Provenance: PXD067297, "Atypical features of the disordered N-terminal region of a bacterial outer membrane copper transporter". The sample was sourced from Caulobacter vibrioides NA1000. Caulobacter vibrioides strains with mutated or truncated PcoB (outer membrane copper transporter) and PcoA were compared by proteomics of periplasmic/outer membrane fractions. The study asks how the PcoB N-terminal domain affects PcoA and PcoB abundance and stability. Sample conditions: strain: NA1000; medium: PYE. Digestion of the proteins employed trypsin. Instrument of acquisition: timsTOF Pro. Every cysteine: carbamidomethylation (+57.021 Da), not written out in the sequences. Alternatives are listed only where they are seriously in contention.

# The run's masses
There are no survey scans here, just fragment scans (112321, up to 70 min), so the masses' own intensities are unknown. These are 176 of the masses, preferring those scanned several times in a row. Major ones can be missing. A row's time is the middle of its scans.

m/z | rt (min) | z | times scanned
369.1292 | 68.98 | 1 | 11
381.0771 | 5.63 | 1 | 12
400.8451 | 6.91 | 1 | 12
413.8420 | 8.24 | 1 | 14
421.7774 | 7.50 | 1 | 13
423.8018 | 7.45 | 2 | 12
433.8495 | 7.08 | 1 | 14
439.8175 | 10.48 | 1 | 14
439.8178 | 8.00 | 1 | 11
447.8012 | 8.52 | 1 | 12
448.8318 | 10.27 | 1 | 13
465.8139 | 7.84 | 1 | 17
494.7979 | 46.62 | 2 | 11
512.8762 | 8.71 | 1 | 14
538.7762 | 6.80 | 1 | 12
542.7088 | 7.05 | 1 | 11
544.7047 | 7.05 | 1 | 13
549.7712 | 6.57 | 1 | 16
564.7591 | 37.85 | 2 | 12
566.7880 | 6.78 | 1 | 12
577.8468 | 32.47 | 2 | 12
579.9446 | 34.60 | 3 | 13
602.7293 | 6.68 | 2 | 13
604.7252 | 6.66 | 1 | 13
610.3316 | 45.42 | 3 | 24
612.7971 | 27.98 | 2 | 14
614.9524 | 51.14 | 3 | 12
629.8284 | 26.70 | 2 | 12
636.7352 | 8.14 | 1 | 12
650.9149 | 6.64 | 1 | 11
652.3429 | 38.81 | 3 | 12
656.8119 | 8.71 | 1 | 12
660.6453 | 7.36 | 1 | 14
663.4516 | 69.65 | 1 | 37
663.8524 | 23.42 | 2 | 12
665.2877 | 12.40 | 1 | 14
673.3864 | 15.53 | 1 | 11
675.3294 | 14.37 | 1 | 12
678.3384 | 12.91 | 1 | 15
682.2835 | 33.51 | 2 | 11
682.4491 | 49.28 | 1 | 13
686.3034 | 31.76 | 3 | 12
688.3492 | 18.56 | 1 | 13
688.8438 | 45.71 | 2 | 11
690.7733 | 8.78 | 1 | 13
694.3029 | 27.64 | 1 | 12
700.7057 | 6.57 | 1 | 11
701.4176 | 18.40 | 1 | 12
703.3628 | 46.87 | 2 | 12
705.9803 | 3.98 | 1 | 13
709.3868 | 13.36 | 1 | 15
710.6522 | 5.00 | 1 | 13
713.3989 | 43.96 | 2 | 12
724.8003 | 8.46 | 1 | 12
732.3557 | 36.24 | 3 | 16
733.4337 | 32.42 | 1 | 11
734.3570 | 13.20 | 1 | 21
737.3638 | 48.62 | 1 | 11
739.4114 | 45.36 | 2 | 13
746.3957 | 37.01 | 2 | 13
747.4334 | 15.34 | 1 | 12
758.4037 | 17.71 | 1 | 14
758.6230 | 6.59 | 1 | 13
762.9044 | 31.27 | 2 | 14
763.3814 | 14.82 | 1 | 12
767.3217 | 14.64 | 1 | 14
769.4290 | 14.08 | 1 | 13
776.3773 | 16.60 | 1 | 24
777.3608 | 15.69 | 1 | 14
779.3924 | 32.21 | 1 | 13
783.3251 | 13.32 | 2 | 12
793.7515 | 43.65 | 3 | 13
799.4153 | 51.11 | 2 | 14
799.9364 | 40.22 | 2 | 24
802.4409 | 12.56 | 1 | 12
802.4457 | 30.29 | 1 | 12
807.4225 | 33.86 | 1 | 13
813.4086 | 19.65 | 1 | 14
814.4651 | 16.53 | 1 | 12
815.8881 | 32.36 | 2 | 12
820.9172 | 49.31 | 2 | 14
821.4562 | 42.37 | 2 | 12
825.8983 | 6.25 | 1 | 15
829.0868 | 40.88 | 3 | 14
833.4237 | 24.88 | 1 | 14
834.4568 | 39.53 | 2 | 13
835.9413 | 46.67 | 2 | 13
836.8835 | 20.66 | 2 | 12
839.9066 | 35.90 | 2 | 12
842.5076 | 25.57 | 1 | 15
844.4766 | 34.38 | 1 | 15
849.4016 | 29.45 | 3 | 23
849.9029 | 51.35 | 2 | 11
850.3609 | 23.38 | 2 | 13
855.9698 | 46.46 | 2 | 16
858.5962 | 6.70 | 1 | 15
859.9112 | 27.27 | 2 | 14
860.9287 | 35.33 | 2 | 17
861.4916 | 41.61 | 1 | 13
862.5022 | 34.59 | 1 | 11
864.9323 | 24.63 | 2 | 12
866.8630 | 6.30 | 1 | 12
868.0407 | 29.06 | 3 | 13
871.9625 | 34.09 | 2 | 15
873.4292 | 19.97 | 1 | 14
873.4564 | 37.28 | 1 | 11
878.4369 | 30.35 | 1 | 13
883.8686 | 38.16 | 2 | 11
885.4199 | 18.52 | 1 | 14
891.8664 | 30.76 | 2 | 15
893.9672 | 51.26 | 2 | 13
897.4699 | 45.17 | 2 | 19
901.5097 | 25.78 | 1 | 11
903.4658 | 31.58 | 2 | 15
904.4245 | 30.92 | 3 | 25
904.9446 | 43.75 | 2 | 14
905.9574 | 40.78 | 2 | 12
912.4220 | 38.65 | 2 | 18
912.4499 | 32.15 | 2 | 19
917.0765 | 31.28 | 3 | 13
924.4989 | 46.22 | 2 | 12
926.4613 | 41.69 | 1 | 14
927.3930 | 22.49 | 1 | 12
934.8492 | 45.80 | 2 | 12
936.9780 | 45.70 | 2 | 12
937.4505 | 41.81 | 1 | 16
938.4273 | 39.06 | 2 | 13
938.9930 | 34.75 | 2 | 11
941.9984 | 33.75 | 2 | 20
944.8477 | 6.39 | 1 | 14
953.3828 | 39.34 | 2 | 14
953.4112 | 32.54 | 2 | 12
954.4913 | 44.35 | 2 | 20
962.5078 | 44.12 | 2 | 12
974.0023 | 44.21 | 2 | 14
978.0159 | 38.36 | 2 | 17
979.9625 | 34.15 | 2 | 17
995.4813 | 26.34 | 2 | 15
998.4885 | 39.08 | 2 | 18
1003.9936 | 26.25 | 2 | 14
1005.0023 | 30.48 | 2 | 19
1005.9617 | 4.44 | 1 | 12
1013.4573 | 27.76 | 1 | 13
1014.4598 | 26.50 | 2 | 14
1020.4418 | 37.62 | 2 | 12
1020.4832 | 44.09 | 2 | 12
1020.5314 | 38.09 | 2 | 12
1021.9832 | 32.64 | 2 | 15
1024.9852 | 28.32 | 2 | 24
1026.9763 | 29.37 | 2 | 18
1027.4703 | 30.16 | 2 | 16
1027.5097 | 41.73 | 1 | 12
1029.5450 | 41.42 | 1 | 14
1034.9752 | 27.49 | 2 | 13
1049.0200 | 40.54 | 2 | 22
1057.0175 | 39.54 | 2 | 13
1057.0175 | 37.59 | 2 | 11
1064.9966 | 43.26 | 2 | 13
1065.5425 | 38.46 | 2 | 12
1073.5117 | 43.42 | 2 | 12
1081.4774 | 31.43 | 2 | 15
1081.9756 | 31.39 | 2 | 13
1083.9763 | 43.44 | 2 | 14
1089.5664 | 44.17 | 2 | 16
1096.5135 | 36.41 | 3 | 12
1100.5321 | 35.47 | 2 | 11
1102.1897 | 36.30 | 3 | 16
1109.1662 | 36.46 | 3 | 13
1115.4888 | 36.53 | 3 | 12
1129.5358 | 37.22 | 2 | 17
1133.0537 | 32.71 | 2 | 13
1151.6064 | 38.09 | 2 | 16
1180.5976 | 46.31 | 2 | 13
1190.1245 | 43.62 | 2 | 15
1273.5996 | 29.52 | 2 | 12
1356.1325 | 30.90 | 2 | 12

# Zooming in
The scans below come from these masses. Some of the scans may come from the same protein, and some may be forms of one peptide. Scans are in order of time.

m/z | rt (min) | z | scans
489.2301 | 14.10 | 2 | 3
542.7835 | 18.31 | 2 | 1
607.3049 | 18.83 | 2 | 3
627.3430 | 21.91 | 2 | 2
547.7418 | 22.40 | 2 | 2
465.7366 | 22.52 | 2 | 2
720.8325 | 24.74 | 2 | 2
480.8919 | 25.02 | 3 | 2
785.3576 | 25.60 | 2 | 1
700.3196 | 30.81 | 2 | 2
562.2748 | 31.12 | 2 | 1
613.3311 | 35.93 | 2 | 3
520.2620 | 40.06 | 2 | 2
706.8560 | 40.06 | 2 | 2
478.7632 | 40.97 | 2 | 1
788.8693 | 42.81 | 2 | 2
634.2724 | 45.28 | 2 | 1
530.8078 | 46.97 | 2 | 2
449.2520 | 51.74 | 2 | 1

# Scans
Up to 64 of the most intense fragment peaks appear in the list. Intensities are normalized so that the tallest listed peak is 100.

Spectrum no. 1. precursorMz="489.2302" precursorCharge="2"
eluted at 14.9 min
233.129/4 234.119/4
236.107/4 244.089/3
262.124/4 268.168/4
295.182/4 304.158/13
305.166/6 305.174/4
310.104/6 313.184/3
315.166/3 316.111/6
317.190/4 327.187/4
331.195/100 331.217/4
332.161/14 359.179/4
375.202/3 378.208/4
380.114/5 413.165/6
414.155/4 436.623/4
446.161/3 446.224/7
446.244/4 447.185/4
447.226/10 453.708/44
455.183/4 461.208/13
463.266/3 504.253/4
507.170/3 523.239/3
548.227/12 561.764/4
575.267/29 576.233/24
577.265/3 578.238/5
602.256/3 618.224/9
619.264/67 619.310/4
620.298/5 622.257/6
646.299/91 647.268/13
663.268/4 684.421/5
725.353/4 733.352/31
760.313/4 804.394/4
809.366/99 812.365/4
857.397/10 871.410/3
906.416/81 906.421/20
Candidate: APYAEDPSK - almost certain, 99%
From: Deoxyguanosinetriphosphate triphosphohydrolase-like protein (CCNA_02087, B8GX62)
Fragment ions: y3 at 331.195 | y4 at 446.224 | y5 at 575.267 | y6 at 646.299 | y7 at 809.366 | y8 at 906.421 | b3 at 332.161 | b6 at 647.268 | y3-18 at 313.184 | int. AED at 316.111 | int. AEDP at 413.165 | int. PYAED at 576.233

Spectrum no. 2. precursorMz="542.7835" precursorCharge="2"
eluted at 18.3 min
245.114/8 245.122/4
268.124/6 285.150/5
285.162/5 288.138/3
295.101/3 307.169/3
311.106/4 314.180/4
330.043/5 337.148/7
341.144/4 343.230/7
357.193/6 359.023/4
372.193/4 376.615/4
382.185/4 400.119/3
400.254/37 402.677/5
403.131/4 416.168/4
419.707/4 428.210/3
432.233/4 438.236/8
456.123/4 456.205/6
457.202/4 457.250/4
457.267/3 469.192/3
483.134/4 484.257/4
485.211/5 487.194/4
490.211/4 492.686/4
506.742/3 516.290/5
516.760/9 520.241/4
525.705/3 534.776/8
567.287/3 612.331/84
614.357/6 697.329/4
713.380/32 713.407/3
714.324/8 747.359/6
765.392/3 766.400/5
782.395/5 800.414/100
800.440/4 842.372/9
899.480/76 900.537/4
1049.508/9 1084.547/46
Candidate: GQVSTPDGPVK - almost certain, 99%
From: Peptidyl-tRNA hydrolase (pth, B8GZU8)
Fragment ions: y3 at 343.230 | y4 at 400.254 | y6 at 612.331 | y7 at 713.380 | y7^2 at 357.193 | y8 at 800.414 | y9 at 899.480 | y8-18 at 782.395 | b5-17 at 456.205

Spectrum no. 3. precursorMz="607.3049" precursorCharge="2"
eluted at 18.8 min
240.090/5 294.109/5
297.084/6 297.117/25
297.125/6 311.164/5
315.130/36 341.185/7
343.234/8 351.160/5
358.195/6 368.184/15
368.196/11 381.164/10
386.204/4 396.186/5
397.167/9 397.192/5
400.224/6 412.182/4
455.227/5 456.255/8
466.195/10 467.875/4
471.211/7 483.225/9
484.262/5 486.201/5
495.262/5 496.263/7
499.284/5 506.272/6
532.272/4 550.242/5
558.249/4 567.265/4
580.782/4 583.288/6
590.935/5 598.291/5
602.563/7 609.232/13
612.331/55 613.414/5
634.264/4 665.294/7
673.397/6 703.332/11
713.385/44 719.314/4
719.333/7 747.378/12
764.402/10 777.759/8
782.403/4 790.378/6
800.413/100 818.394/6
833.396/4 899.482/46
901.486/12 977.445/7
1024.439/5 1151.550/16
Against scan 2, the neutral mass is about 129.04 Da heavier. Shared peaks include scan 2's y3, y6, y7, y8 and y9.
Candidate: EGQVSTPDGPVK - highly likely, 90%
From: Peptidyl-tRNA hydrolase (pth, B8GZU8)
Fragment ions: y3 at 343.234 | y6 at 612.331 | y7 at 713.385 | y8 at 800.413 | y9 at 899.482 | b3 at 315.130 | y8-18 at 782.403 | b3-18 at 297.117 | b4-18 at 396.186 | b4-17 at 397.167

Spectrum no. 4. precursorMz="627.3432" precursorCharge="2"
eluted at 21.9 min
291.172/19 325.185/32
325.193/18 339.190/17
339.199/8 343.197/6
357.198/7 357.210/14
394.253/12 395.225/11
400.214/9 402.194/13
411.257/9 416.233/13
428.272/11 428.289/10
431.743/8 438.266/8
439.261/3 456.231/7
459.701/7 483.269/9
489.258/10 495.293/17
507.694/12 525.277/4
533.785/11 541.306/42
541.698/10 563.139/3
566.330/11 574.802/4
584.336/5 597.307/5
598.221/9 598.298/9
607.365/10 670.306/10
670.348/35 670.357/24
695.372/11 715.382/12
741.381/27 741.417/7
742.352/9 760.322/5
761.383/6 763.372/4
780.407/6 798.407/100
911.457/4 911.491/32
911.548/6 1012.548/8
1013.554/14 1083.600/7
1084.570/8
Candidate: VAATIGAEPAPTR - almost certain, 99%
From: Type IV secretory pathway, VirB10 channel protein (CCNA_02504, A0A0H3C993)
Fragment ions: y5 at 541.306 | y6 at 670.348 | y7 at 741.381 | y8 at 798.407 | y9 at 911.491 | y10 at 1012.548 | b4 at 343.197 | b7 at 584.336 | y8-18 at 780.407 | y11-17^2 at 533.785 | b4-18 at 325.185 | b5-18 at 438.266 | b6-18 at 495.293 | b7-18 at 566.330 | b8-18 at 695.372 | int. AATI at 357.210

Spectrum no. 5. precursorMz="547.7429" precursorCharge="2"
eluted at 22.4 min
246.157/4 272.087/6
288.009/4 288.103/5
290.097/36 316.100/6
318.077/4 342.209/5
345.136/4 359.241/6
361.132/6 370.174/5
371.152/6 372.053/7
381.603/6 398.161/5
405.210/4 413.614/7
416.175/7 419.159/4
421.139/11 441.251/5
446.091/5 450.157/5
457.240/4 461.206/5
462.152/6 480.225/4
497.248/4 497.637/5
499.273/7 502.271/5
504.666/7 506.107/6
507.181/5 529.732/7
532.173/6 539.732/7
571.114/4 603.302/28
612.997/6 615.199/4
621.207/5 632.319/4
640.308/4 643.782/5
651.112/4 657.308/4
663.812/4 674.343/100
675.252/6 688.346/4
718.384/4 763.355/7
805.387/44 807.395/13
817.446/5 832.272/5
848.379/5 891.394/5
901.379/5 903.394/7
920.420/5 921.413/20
Candidate: SSDMAEDLAR - almost certain, 99%
From: Deoxyguanosinetriphosphate triphosphohydrolase-like protein (CCNA_02087, B8GX62)
Fragment ions: y2 at 246.157 | y3 at 359.241 | y5 at 603.302 | y6 at 674.343 | y7 at 805.387 | y8 at 920.420 | b3 at 290.097 | b4 at 421.139 | b6 at 621.207 | y3-17 at 342.209 | y4-17 at 457.240 | y6-17 at 657.308 | y8-17 at 903.394 | b3-18 at 272.087

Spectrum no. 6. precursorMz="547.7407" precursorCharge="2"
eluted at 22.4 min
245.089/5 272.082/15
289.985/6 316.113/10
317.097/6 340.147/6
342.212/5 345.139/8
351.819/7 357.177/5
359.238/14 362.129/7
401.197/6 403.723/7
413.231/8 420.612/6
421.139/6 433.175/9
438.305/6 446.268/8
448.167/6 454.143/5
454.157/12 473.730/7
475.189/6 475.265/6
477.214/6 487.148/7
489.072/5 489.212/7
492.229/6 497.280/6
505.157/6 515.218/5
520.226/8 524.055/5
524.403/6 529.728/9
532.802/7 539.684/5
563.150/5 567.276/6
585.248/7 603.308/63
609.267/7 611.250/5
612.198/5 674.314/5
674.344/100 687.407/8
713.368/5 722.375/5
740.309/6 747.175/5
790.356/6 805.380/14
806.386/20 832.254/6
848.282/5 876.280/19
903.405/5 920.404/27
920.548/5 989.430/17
The same precursor as scan 5 and at about the same time. The peaks in common include scan 5's b4, y3, y5, y6, y7 and y8.
Candidate: SSDMAEDLAR - almost certain, 99%
From: Deoxyguanosinetriphosphate triphosphohydrolase-like protein (CCNA_02087, B8GX62)
Fragment ions: y3 at 359.238 | y5 at 603.308 | y6 at 674.344 | y7 at 805.380 | y8 at 920.404 | b4 at 421.139 | y3-17 at 342.212 | y9-18 at 989.430 | b3-18 at 272.082 | int. AED at 316.113

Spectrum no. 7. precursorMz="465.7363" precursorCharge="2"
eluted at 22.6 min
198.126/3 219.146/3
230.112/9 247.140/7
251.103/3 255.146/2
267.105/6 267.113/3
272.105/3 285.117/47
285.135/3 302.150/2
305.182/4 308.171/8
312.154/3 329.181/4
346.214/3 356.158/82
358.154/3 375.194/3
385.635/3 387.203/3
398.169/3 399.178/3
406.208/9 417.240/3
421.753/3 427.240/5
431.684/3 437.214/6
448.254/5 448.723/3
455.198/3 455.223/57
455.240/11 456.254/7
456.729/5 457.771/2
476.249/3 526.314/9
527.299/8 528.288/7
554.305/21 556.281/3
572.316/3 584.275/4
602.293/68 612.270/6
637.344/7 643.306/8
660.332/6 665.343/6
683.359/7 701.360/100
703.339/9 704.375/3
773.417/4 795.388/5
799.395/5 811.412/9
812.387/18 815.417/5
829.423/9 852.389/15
Candidate: TQVFVAHE - almost certain, 99%
From: Deoxyguanosinetriphosphate triphosphohydrolase-like protein (CCNA_02087, B8GX62)
Fragment ions: y2 at 285.117 | y3 at 356.158 | y4 at 455.223 | y5 at 602.293 | y6 at 701.360 | y7 at 829.423 | b2 at 230.112 | b3 at 329.181 | b4 at 476.249 | y2-18 at 267.105 | y4-18 at 437.214 | y5-18 at 584.275 | y6-18 at 683.359 | y7-18 at 811.412 | y7-17 at 812.387 | y7-18^2 at 406.208 | b3-17 at 312.154 | a4 at 448.254 | p-18^2 at 456.729 | int. VAH at 308.171 | int. VFV at 346.214 | int. FVAH at 455.240

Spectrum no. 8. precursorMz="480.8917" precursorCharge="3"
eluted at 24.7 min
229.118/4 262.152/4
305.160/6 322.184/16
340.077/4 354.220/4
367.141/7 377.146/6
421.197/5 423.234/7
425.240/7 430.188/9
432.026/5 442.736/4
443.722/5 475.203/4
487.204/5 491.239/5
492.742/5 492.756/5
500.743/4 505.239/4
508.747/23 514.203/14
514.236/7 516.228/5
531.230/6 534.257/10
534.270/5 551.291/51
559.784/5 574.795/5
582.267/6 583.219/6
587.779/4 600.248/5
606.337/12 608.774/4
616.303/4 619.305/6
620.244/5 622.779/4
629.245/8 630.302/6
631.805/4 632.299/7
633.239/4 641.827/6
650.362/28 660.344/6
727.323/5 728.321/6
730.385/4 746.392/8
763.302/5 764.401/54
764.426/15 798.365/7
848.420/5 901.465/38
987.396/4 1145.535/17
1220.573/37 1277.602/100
Candidate: YGGFDHNVQTFR - almost certain, 99%
From: Deoxyguanosinetriphosphate triphosphohydrolase-like protein (CCNA_02087, B8GX62)
Fragment ions: y2 at 322.184 | y3 at 423.234 | y4 at 551.291 | y5 at 650.362 | y6 at 764.401 | y7 at 901.465 | y8^2 at 508.747 | y10 at 1220.573 | y11 at 1277.602 | y2-17 at 305.160 | y4-17 at 534.270 | y6-18 at 746.392 | y9-18 at 1145.535 | y11-18^2 at 630.302 | int. GGFD at 377.146 | int. FDHN at 514.203

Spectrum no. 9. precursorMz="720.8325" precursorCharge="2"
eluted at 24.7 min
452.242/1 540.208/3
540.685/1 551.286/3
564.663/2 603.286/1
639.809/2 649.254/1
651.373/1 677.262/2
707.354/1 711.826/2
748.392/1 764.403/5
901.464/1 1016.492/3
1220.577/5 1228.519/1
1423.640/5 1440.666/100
Same neutral mass as scan 8, at another charge and at about the same time. Shared peaks include scan 8's y4, y6, y7 and y10.
Candidate: YGGFDHNVQTFR - highly likely, 90%
From: Deoxyguanosinetriphosphate triphosphohydrolase-like protein (CCNA_02087, B8GX62)
Fragment ions: y4 at 551.286 | y6 at 764.403 | y7 at 901.464 | y8 at 1016.492 | y10 at 1220.577 | b5 at 540.208 | b6 at 677.262 | p-18^2 at 711.826 | p at 1440.666

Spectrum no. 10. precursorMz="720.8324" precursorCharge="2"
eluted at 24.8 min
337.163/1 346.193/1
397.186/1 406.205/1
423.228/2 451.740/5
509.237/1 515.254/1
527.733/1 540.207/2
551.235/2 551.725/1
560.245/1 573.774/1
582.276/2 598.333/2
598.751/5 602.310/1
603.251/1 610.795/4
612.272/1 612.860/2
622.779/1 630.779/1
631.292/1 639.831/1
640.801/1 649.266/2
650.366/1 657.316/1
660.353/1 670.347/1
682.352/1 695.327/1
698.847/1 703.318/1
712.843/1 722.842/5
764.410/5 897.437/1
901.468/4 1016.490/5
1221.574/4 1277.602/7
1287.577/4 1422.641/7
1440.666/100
Same precursor as scan 9 and at about the same time. Shared peaks include that scan's b5, y6, y7 and y8.
Candidate: YGGFDHNVQTFR - almost certain, 99%
From: Deoxyguanosinetriphosphate triphosphohydrolase-like protein (CCNA_02087, B8GX62)
Fragment ions: y3 at 423.228 | y5 at 650.366 | y6 at 764.410 | y7 at 901.468 | y8 at 1016.490 | y9^2 at 582.276 | y10^2 at 610.795 | y11 at 1277.602 | b5 at 540.207 | b10^2 at 560.245 | y3-17 at 406.205 | y9-17^2 at 573.774 | b10-18^2 at 551.235 | b10-17^2 at 551.725 | p at 1440.666

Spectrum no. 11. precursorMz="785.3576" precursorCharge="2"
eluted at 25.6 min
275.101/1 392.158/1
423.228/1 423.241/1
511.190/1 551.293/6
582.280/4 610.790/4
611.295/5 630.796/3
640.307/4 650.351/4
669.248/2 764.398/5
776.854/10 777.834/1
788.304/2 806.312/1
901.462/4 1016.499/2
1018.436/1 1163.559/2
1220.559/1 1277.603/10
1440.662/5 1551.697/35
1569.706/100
Compared with scan 8, the neutral mass is about 129.05 Da heavier. Shared peaks include scan 8's y3, y4, y5, y6, y7, y10 and y11.
Candidate: EYGGFDHNVQTFR - almost certain, 99%
From: Deoxyguanosinetriphosphate triphosphohydrolase-like protein (CCNA_02087, B8GX62)
Fragment ions: y3 at 423.241 | y4 at 551.293 | y5 at 650.351 | y6 at 764.398 | y7 at 901.462 | y8 at 1016.499 | y9 at 1163.559 | y9^2 at 582.280 | y10 at 1220.559 | y10^2 at 610.790 | y11 at 1277.603 | y12 at 1440.662 | b6 at 669.248 | b7 at 806.312 | y11-17^2 at 630.796 | b2-18 at 275.101 | b7-18 at 788.304 | p-17^2 at 776.854 | p at 1569.706 | y10^2 13C at 611.295

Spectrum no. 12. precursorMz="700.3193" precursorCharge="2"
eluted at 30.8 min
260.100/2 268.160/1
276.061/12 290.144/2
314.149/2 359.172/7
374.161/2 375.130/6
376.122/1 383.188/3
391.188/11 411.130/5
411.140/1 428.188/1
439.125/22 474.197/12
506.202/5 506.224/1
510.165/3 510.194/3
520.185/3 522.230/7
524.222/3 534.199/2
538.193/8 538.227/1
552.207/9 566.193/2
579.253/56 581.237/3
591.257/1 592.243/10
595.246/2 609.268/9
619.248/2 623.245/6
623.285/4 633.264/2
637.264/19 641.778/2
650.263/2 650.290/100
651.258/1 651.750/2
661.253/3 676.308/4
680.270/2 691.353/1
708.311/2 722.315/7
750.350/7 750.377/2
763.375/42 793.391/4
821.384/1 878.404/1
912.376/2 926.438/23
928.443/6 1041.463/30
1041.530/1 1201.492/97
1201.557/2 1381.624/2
Candidate: VVCDYIAGMTDR - almost certain, 99%
From: Deoxyguanosinetriphosphate triphosphohydrolase-like protein (CCNA_02087, B8GX62)
Fragment ions: y2 at 290.144 | y3 at 391.188 | y4 at 522.230 | y5 at 579.253 | y6 at 650.290 | y7 at 763.375 | y8 at 926.438 | y9 at 1041.463 | y10 at 1201.492 | b3 at 359.172 | b4 at 474.197 | b5 at 637.264 | b6 at 750.350 | b7 at 821.384 | b8 at 878.404 | y3-17 at 374.161 | y6-17 at 633.264 | y10-18^2 at 592.243 | y11-18^2 at 641.778 | b5-18 at 619.248 | a5 at 609.268 | a7 at 793.391 | int. CD at 276.061 | int. VCD at 375.130 | int. CDY at 439.125 | int. VCDY at 538.193 | int. CDYI at 552.207

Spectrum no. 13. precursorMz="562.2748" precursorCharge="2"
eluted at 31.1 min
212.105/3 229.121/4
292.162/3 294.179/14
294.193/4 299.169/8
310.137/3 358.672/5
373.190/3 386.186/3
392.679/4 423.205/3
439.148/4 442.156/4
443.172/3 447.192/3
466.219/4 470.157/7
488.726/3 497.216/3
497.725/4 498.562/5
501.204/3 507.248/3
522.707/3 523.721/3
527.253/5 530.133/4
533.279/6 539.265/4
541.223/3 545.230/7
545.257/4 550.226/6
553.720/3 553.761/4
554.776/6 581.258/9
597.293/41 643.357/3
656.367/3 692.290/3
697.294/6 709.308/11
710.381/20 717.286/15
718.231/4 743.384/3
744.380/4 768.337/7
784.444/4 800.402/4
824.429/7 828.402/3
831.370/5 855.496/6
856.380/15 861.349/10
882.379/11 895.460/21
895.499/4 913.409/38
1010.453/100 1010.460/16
Candidate: IPGFQDGDFK - almost certain, 99%
From: Glutathione S-transferase (CCNA_02167, A0A0H3C9Q2)
Fragment ions: y2 at 294.179 | y5 at 581.258 | y6 at 709.308 | y7 at 856.380 | y8 at 913.409 | y9 at 1010.460 | y6-17 at 692.290 | y9-17^2 at 497.216 | p-17^2 at 553.761

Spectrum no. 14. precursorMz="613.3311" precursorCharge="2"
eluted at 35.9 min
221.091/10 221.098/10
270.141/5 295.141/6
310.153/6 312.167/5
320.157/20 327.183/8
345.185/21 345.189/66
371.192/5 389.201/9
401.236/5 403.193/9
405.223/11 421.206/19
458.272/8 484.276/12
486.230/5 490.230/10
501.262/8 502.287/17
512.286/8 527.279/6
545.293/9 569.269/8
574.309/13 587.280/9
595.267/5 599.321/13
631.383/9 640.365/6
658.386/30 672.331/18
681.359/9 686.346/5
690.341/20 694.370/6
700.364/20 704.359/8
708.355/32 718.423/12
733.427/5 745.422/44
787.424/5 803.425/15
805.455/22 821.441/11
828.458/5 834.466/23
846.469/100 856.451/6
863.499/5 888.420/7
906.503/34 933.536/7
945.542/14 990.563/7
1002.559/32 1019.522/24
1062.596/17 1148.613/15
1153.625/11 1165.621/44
Candidate: IYGSSLSPFVR - about even, 60% or something unlisted - about even, 40%
From: Glutathione S-transferase (CCNA_02167, A0A0H3C9Q2), if the peptide is right
Fragment ions: y6 at 718.423 | y7 at 805.455 | b4 at 421.206 | b7 at 708.355 | b4-18 at 403.193 | b5-18 at 490.230 | b7-18 at 690.341

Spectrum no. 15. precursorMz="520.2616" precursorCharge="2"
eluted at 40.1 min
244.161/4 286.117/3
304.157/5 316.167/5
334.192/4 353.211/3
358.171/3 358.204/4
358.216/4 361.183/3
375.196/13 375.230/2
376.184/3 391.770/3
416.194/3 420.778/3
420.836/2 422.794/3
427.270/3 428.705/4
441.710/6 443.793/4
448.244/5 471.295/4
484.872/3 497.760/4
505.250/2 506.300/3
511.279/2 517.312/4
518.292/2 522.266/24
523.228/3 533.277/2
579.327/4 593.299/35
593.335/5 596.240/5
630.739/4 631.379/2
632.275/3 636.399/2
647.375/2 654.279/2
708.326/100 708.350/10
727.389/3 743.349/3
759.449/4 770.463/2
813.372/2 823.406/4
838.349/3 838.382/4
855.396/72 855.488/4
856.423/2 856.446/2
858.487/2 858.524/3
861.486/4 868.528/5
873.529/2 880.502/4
Candidate: ALFDAFAER - almost certain, 99%
From: SAM-dependent methyltransferase (CCNA_02530, A0A0H3CA07)
Fragment ions: y2 at 304.157 | y3 at 375.196 | y4 at 522.266 | y5 at 593.299 | y6 at 708.326 | y7 at 855.396 | y3-17 at 358.171 | int. LFD at 376.184

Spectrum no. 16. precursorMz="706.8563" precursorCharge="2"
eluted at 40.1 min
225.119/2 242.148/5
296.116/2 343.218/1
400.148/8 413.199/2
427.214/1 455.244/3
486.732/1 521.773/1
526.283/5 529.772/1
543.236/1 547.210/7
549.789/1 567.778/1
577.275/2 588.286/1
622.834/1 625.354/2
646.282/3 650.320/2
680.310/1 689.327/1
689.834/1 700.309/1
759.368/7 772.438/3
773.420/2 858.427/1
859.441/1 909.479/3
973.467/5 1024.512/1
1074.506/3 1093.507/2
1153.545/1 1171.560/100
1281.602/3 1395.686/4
Candidate: LQPTDVIVFHDE - almost certain, 99%
From: Peptidyl-tRNA hydrolase (pth, B8GZU8)
Fragment ions: y3 at 400.148 | y4 at 547.210 | y5 at 646.282 | y6 at 759.368 | y7 at 858.427 | y8 at 973.467 | y9 at 1074.506 | y10 at 1171.560 | y11^2 at 650.320 | b2 at 242.148 | y10-18 at 1153.545 | y10-18^2 at 577.275 | y11-18 at 1281.602 | b2-17 at 225.119 | int. PTDV at 413.199 | int. PTDVI at 526.283 | int. PTDVIV at 625.354

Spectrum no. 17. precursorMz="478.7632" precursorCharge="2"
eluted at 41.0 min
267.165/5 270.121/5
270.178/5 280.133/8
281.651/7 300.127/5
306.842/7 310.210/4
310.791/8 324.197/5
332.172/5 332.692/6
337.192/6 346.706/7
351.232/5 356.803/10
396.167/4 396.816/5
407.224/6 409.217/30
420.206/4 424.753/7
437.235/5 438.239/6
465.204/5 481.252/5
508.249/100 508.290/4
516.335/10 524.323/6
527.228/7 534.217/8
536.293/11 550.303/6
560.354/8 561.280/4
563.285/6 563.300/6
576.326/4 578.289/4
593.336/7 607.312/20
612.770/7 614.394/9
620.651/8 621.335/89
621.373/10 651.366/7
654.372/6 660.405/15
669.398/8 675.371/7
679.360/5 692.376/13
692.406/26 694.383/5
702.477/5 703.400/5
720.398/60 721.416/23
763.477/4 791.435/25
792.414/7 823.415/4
Candidate: ALDHALVAF - highly likely, 85% or something unlisted - less likely, 15%
From: Deoxyguanosinetriphosphate triphosphohydrolase-like protein (CCNA_02087, B8GX62)
Fragment ions: b5 at 508.249 | b6 at 621.335 | b7 at 720.398 | b8 at 791.435 | a6 at 593.336 | a7 at 692.406

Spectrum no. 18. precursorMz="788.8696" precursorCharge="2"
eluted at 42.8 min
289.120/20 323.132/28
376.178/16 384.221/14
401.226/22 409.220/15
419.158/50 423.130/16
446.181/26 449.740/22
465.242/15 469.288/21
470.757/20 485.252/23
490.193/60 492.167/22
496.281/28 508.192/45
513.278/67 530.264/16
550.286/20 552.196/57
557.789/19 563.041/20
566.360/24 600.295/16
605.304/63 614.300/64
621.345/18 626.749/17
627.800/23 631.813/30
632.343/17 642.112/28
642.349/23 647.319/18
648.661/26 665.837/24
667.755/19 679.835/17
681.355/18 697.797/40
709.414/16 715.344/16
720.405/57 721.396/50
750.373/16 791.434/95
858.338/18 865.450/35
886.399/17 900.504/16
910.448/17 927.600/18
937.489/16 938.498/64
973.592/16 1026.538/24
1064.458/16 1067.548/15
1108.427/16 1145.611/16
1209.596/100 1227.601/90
Against scan 17, the neutral mass is about 620.21 Da heavier. The peaks in common include scan 17's b6, b7 and b8.
Candidate: ALDHALVAFSSDMAE - almost certain, 99%
From: Deoxyguanosinetriphosphate triphosphohydrolase-like protein (CCNA_02087, B8GX62)
Fragment ions: y5 at 552.196 | b6 at 621.345 | b7 at 720.405 | b8 at 791.434 | b9 at 938.498 | b10^2 at 513.278 | b12 at 1227.601 | b12^2 at 614.300 | b13^2 at 679.835 | b14^2 at 715.344 | b12-18 at 1209.596 | b12-18^2 at 605.304

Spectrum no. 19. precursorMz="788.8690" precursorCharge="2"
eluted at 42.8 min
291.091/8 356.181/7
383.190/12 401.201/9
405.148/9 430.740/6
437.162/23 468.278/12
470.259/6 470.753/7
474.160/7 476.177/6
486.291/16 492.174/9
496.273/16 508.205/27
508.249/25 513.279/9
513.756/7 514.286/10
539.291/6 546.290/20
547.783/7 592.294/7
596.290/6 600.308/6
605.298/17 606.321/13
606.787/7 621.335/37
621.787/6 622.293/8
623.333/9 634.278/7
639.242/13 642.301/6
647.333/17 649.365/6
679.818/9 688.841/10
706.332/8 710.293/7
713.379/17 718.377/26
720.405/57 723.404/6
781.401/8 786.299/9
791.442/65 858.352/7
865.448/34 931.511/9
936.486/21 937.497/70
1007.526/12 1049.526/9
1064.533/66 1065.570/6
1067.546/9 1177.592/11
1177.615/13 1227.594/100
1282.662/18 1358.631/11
The same precursor as scan 18 and at about the same time. Shared peaks include scan 18's b6, b7, b8, b10^2, b12 and b13^2.
Candidate: ALDHALVAFSSDMAE - almost certain, 99%
From: Deoxyguanosinetriphosphate triphosphohydrolase-like protein (CCNA_02087, B8GX62)
Fragment ions: y7 at 786.299 | b5 at 508.249 | b6 at 621.335 | b7 at 720.405 | b8 at 791.442 | b10^2 at 513.279 | b12 at 1227.594 | b13 at 1358.631 | b13^2 at 679.818 | b10-18 at 1007.526 | b11-18^2 at 547.783 | b12-18^2 at 605.298 | b14-18^2 at 706.332

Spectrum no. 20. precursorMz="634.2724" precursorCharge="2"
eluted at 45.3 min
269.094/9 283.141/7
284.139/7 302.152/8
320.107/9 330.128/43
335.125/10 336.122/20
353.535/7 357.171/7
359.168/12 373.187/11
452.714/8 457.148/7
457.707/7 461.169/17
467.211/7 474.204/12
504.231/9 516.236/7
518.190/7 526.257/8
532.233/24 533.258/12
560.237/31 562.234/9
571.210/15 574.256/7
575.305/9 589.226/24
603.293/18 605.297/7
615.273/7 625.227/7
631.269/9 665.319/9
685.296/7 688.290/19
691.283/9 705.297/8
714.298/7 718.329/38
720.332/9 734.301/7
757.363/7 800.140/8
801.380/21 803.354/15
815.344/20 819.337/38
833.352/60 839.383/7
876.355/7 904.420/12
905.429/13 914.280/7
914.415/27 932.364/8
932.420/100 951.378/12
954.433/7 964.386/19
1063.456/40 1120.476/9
Candidate: MIGAMVDDVMGE - almost certain, 99%
From: Deoxyguanosinetriphosphate triphosphohydrolase-like protein (CCNA_02087, B8GX62)
Fragment ions: y3 at 336.122 | b3 at 302.152 | b4 at 373.187 | b5 at 504.231 | b6 at 603.293 | b7 at 718.329 | b8 at 833.352 | b9 at 932.420 | b10 at 1063.456 | b11 at 1120.476 | b3-18 at 284.139 | b8-18 at 815.344 | b9-18 at 914.415 | a6 at 575.305 | a9 at 904.420 | int. VDD at 330.128 | int. MVDD at 461.169 | a9 13C at 905.429

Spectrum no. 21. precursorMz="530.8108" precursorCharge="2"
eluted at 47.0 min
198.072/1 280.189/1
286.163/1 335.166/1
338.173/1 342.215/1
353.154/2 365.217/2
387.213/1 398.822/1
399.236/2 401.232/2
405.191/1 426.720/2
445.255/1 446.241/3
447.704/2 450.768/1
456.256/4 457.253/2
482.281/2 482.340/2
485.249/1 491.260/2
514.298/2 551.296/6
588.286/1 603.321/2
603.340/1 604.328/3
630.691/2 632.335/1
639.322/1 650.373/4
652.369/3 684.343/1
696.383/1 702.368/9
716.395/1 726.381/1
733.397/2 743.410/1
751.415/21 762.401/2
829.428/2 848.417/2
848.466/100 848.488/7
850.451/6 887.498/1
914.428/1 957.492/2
Candidate: VLPTVWFAK - almost certain, 99%
From: Deoxyguanosinetriphosphate triphosphohydrolase-like protein (CCNA_02087, B8GX62)
Fragment ions: y3 at 365.217 | y4 at 551.296 | y5 at 650.373 | y6 at 751.415 | y7 at 848.466 | y6-18 at 733.397 | int. WFA at 405.191

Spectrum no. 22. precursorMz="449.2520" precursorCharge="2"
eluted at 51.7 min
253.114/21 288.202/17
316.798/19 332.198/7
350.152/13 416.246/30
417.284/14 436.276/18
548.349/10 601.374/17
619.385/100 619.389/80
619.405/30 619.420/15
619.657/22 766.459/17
Candidate: MFALFLR - almost certain, 99%
From: Deoxyguanosinetriphosphate triphosphohydrolase-like protein (CCNA_02087, B8GX62)
Fragment ions: y2 at 288.202 | y4 at 548.349 | y5 at 619.389 | y6 at 766.459 | b3 at 350.152 | int. FAL at 332.198

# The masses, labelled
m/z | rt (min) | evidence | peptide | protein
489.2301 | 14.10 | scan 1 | APYAEDPSK | CCNA_02087
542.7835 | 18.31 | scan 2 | GQVSTPDGPVK | pth
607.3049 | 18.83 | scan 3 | EGQVSTPDGPVK | pth
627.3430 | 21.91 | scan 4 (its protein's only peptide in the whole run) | VAATIGAEPAPTR | Type IV secretory pathway, VirB10 channel protein (A0A0H3C993) (rests on one peptide)
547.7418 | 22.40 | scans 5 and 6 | SSDMAEDLAR | CCNA_02087
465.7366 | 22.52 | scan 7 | TQVFVAHE | CCNA_02087
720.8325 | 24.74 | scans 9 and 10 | YGGFDHNVQTFR | CCNA_02087
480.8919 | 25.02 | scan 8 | YGGFDHNVQTFR | CCNA_02087
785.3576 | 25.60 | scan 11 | EYGGFDHNVQTFR | CCNA_02087
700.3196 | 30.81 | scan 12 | VVCDYIAGMTDR | CCNA_02087
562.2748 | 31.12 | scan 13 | IPGFQDGDFK | Glutathione S-transferase (A0A0H3C9Q2)
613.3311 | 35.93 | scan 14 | IYGSSLSPFVR (uncertain) | Glutathione S-transferase (A0A0H3C9Q2), if the peptide is right
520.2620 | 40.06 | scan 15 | ALFDAFAER | SAM-dependent methyltransferase (A0A0H3CA07)
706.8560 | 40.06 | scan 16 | LQPTDVIVFHDE | pth
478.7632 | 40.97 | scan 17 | ALDHALVAF | CCNA_02087
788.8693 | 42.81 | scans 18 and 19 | ALDHALVAFSSDMAE | CCNA_02087
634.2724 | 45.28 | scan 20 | MIGAMVDDVMGE | CCNA_02087
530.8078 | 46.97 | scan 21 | VLPTVWFAK | CCNA_02087
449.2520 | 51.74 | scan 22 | MFALFLR | CCNA_02087

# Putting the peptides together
- Scans 1, 5, 6, 7, 8, 9, 10, 11, 12, 17, 18, 19, 20, 21 and 22: 11 peptides of Deoxyguanosinetriphosphate triphosphohydrolase-like protein (CCNA_02087, B8GX62). These scans cover residues 11-19, 56-63, 123-135, 261-272, 290-308, 337-343, 347-355 and 367-378 of its 394 residues.
- Scans 2, 3 and 16: 3 peptides of Peptidyl-tRNA hydrolase (pth, B8GZU8). These scans cover residues 48-59 and 85-96 of its 205 residues.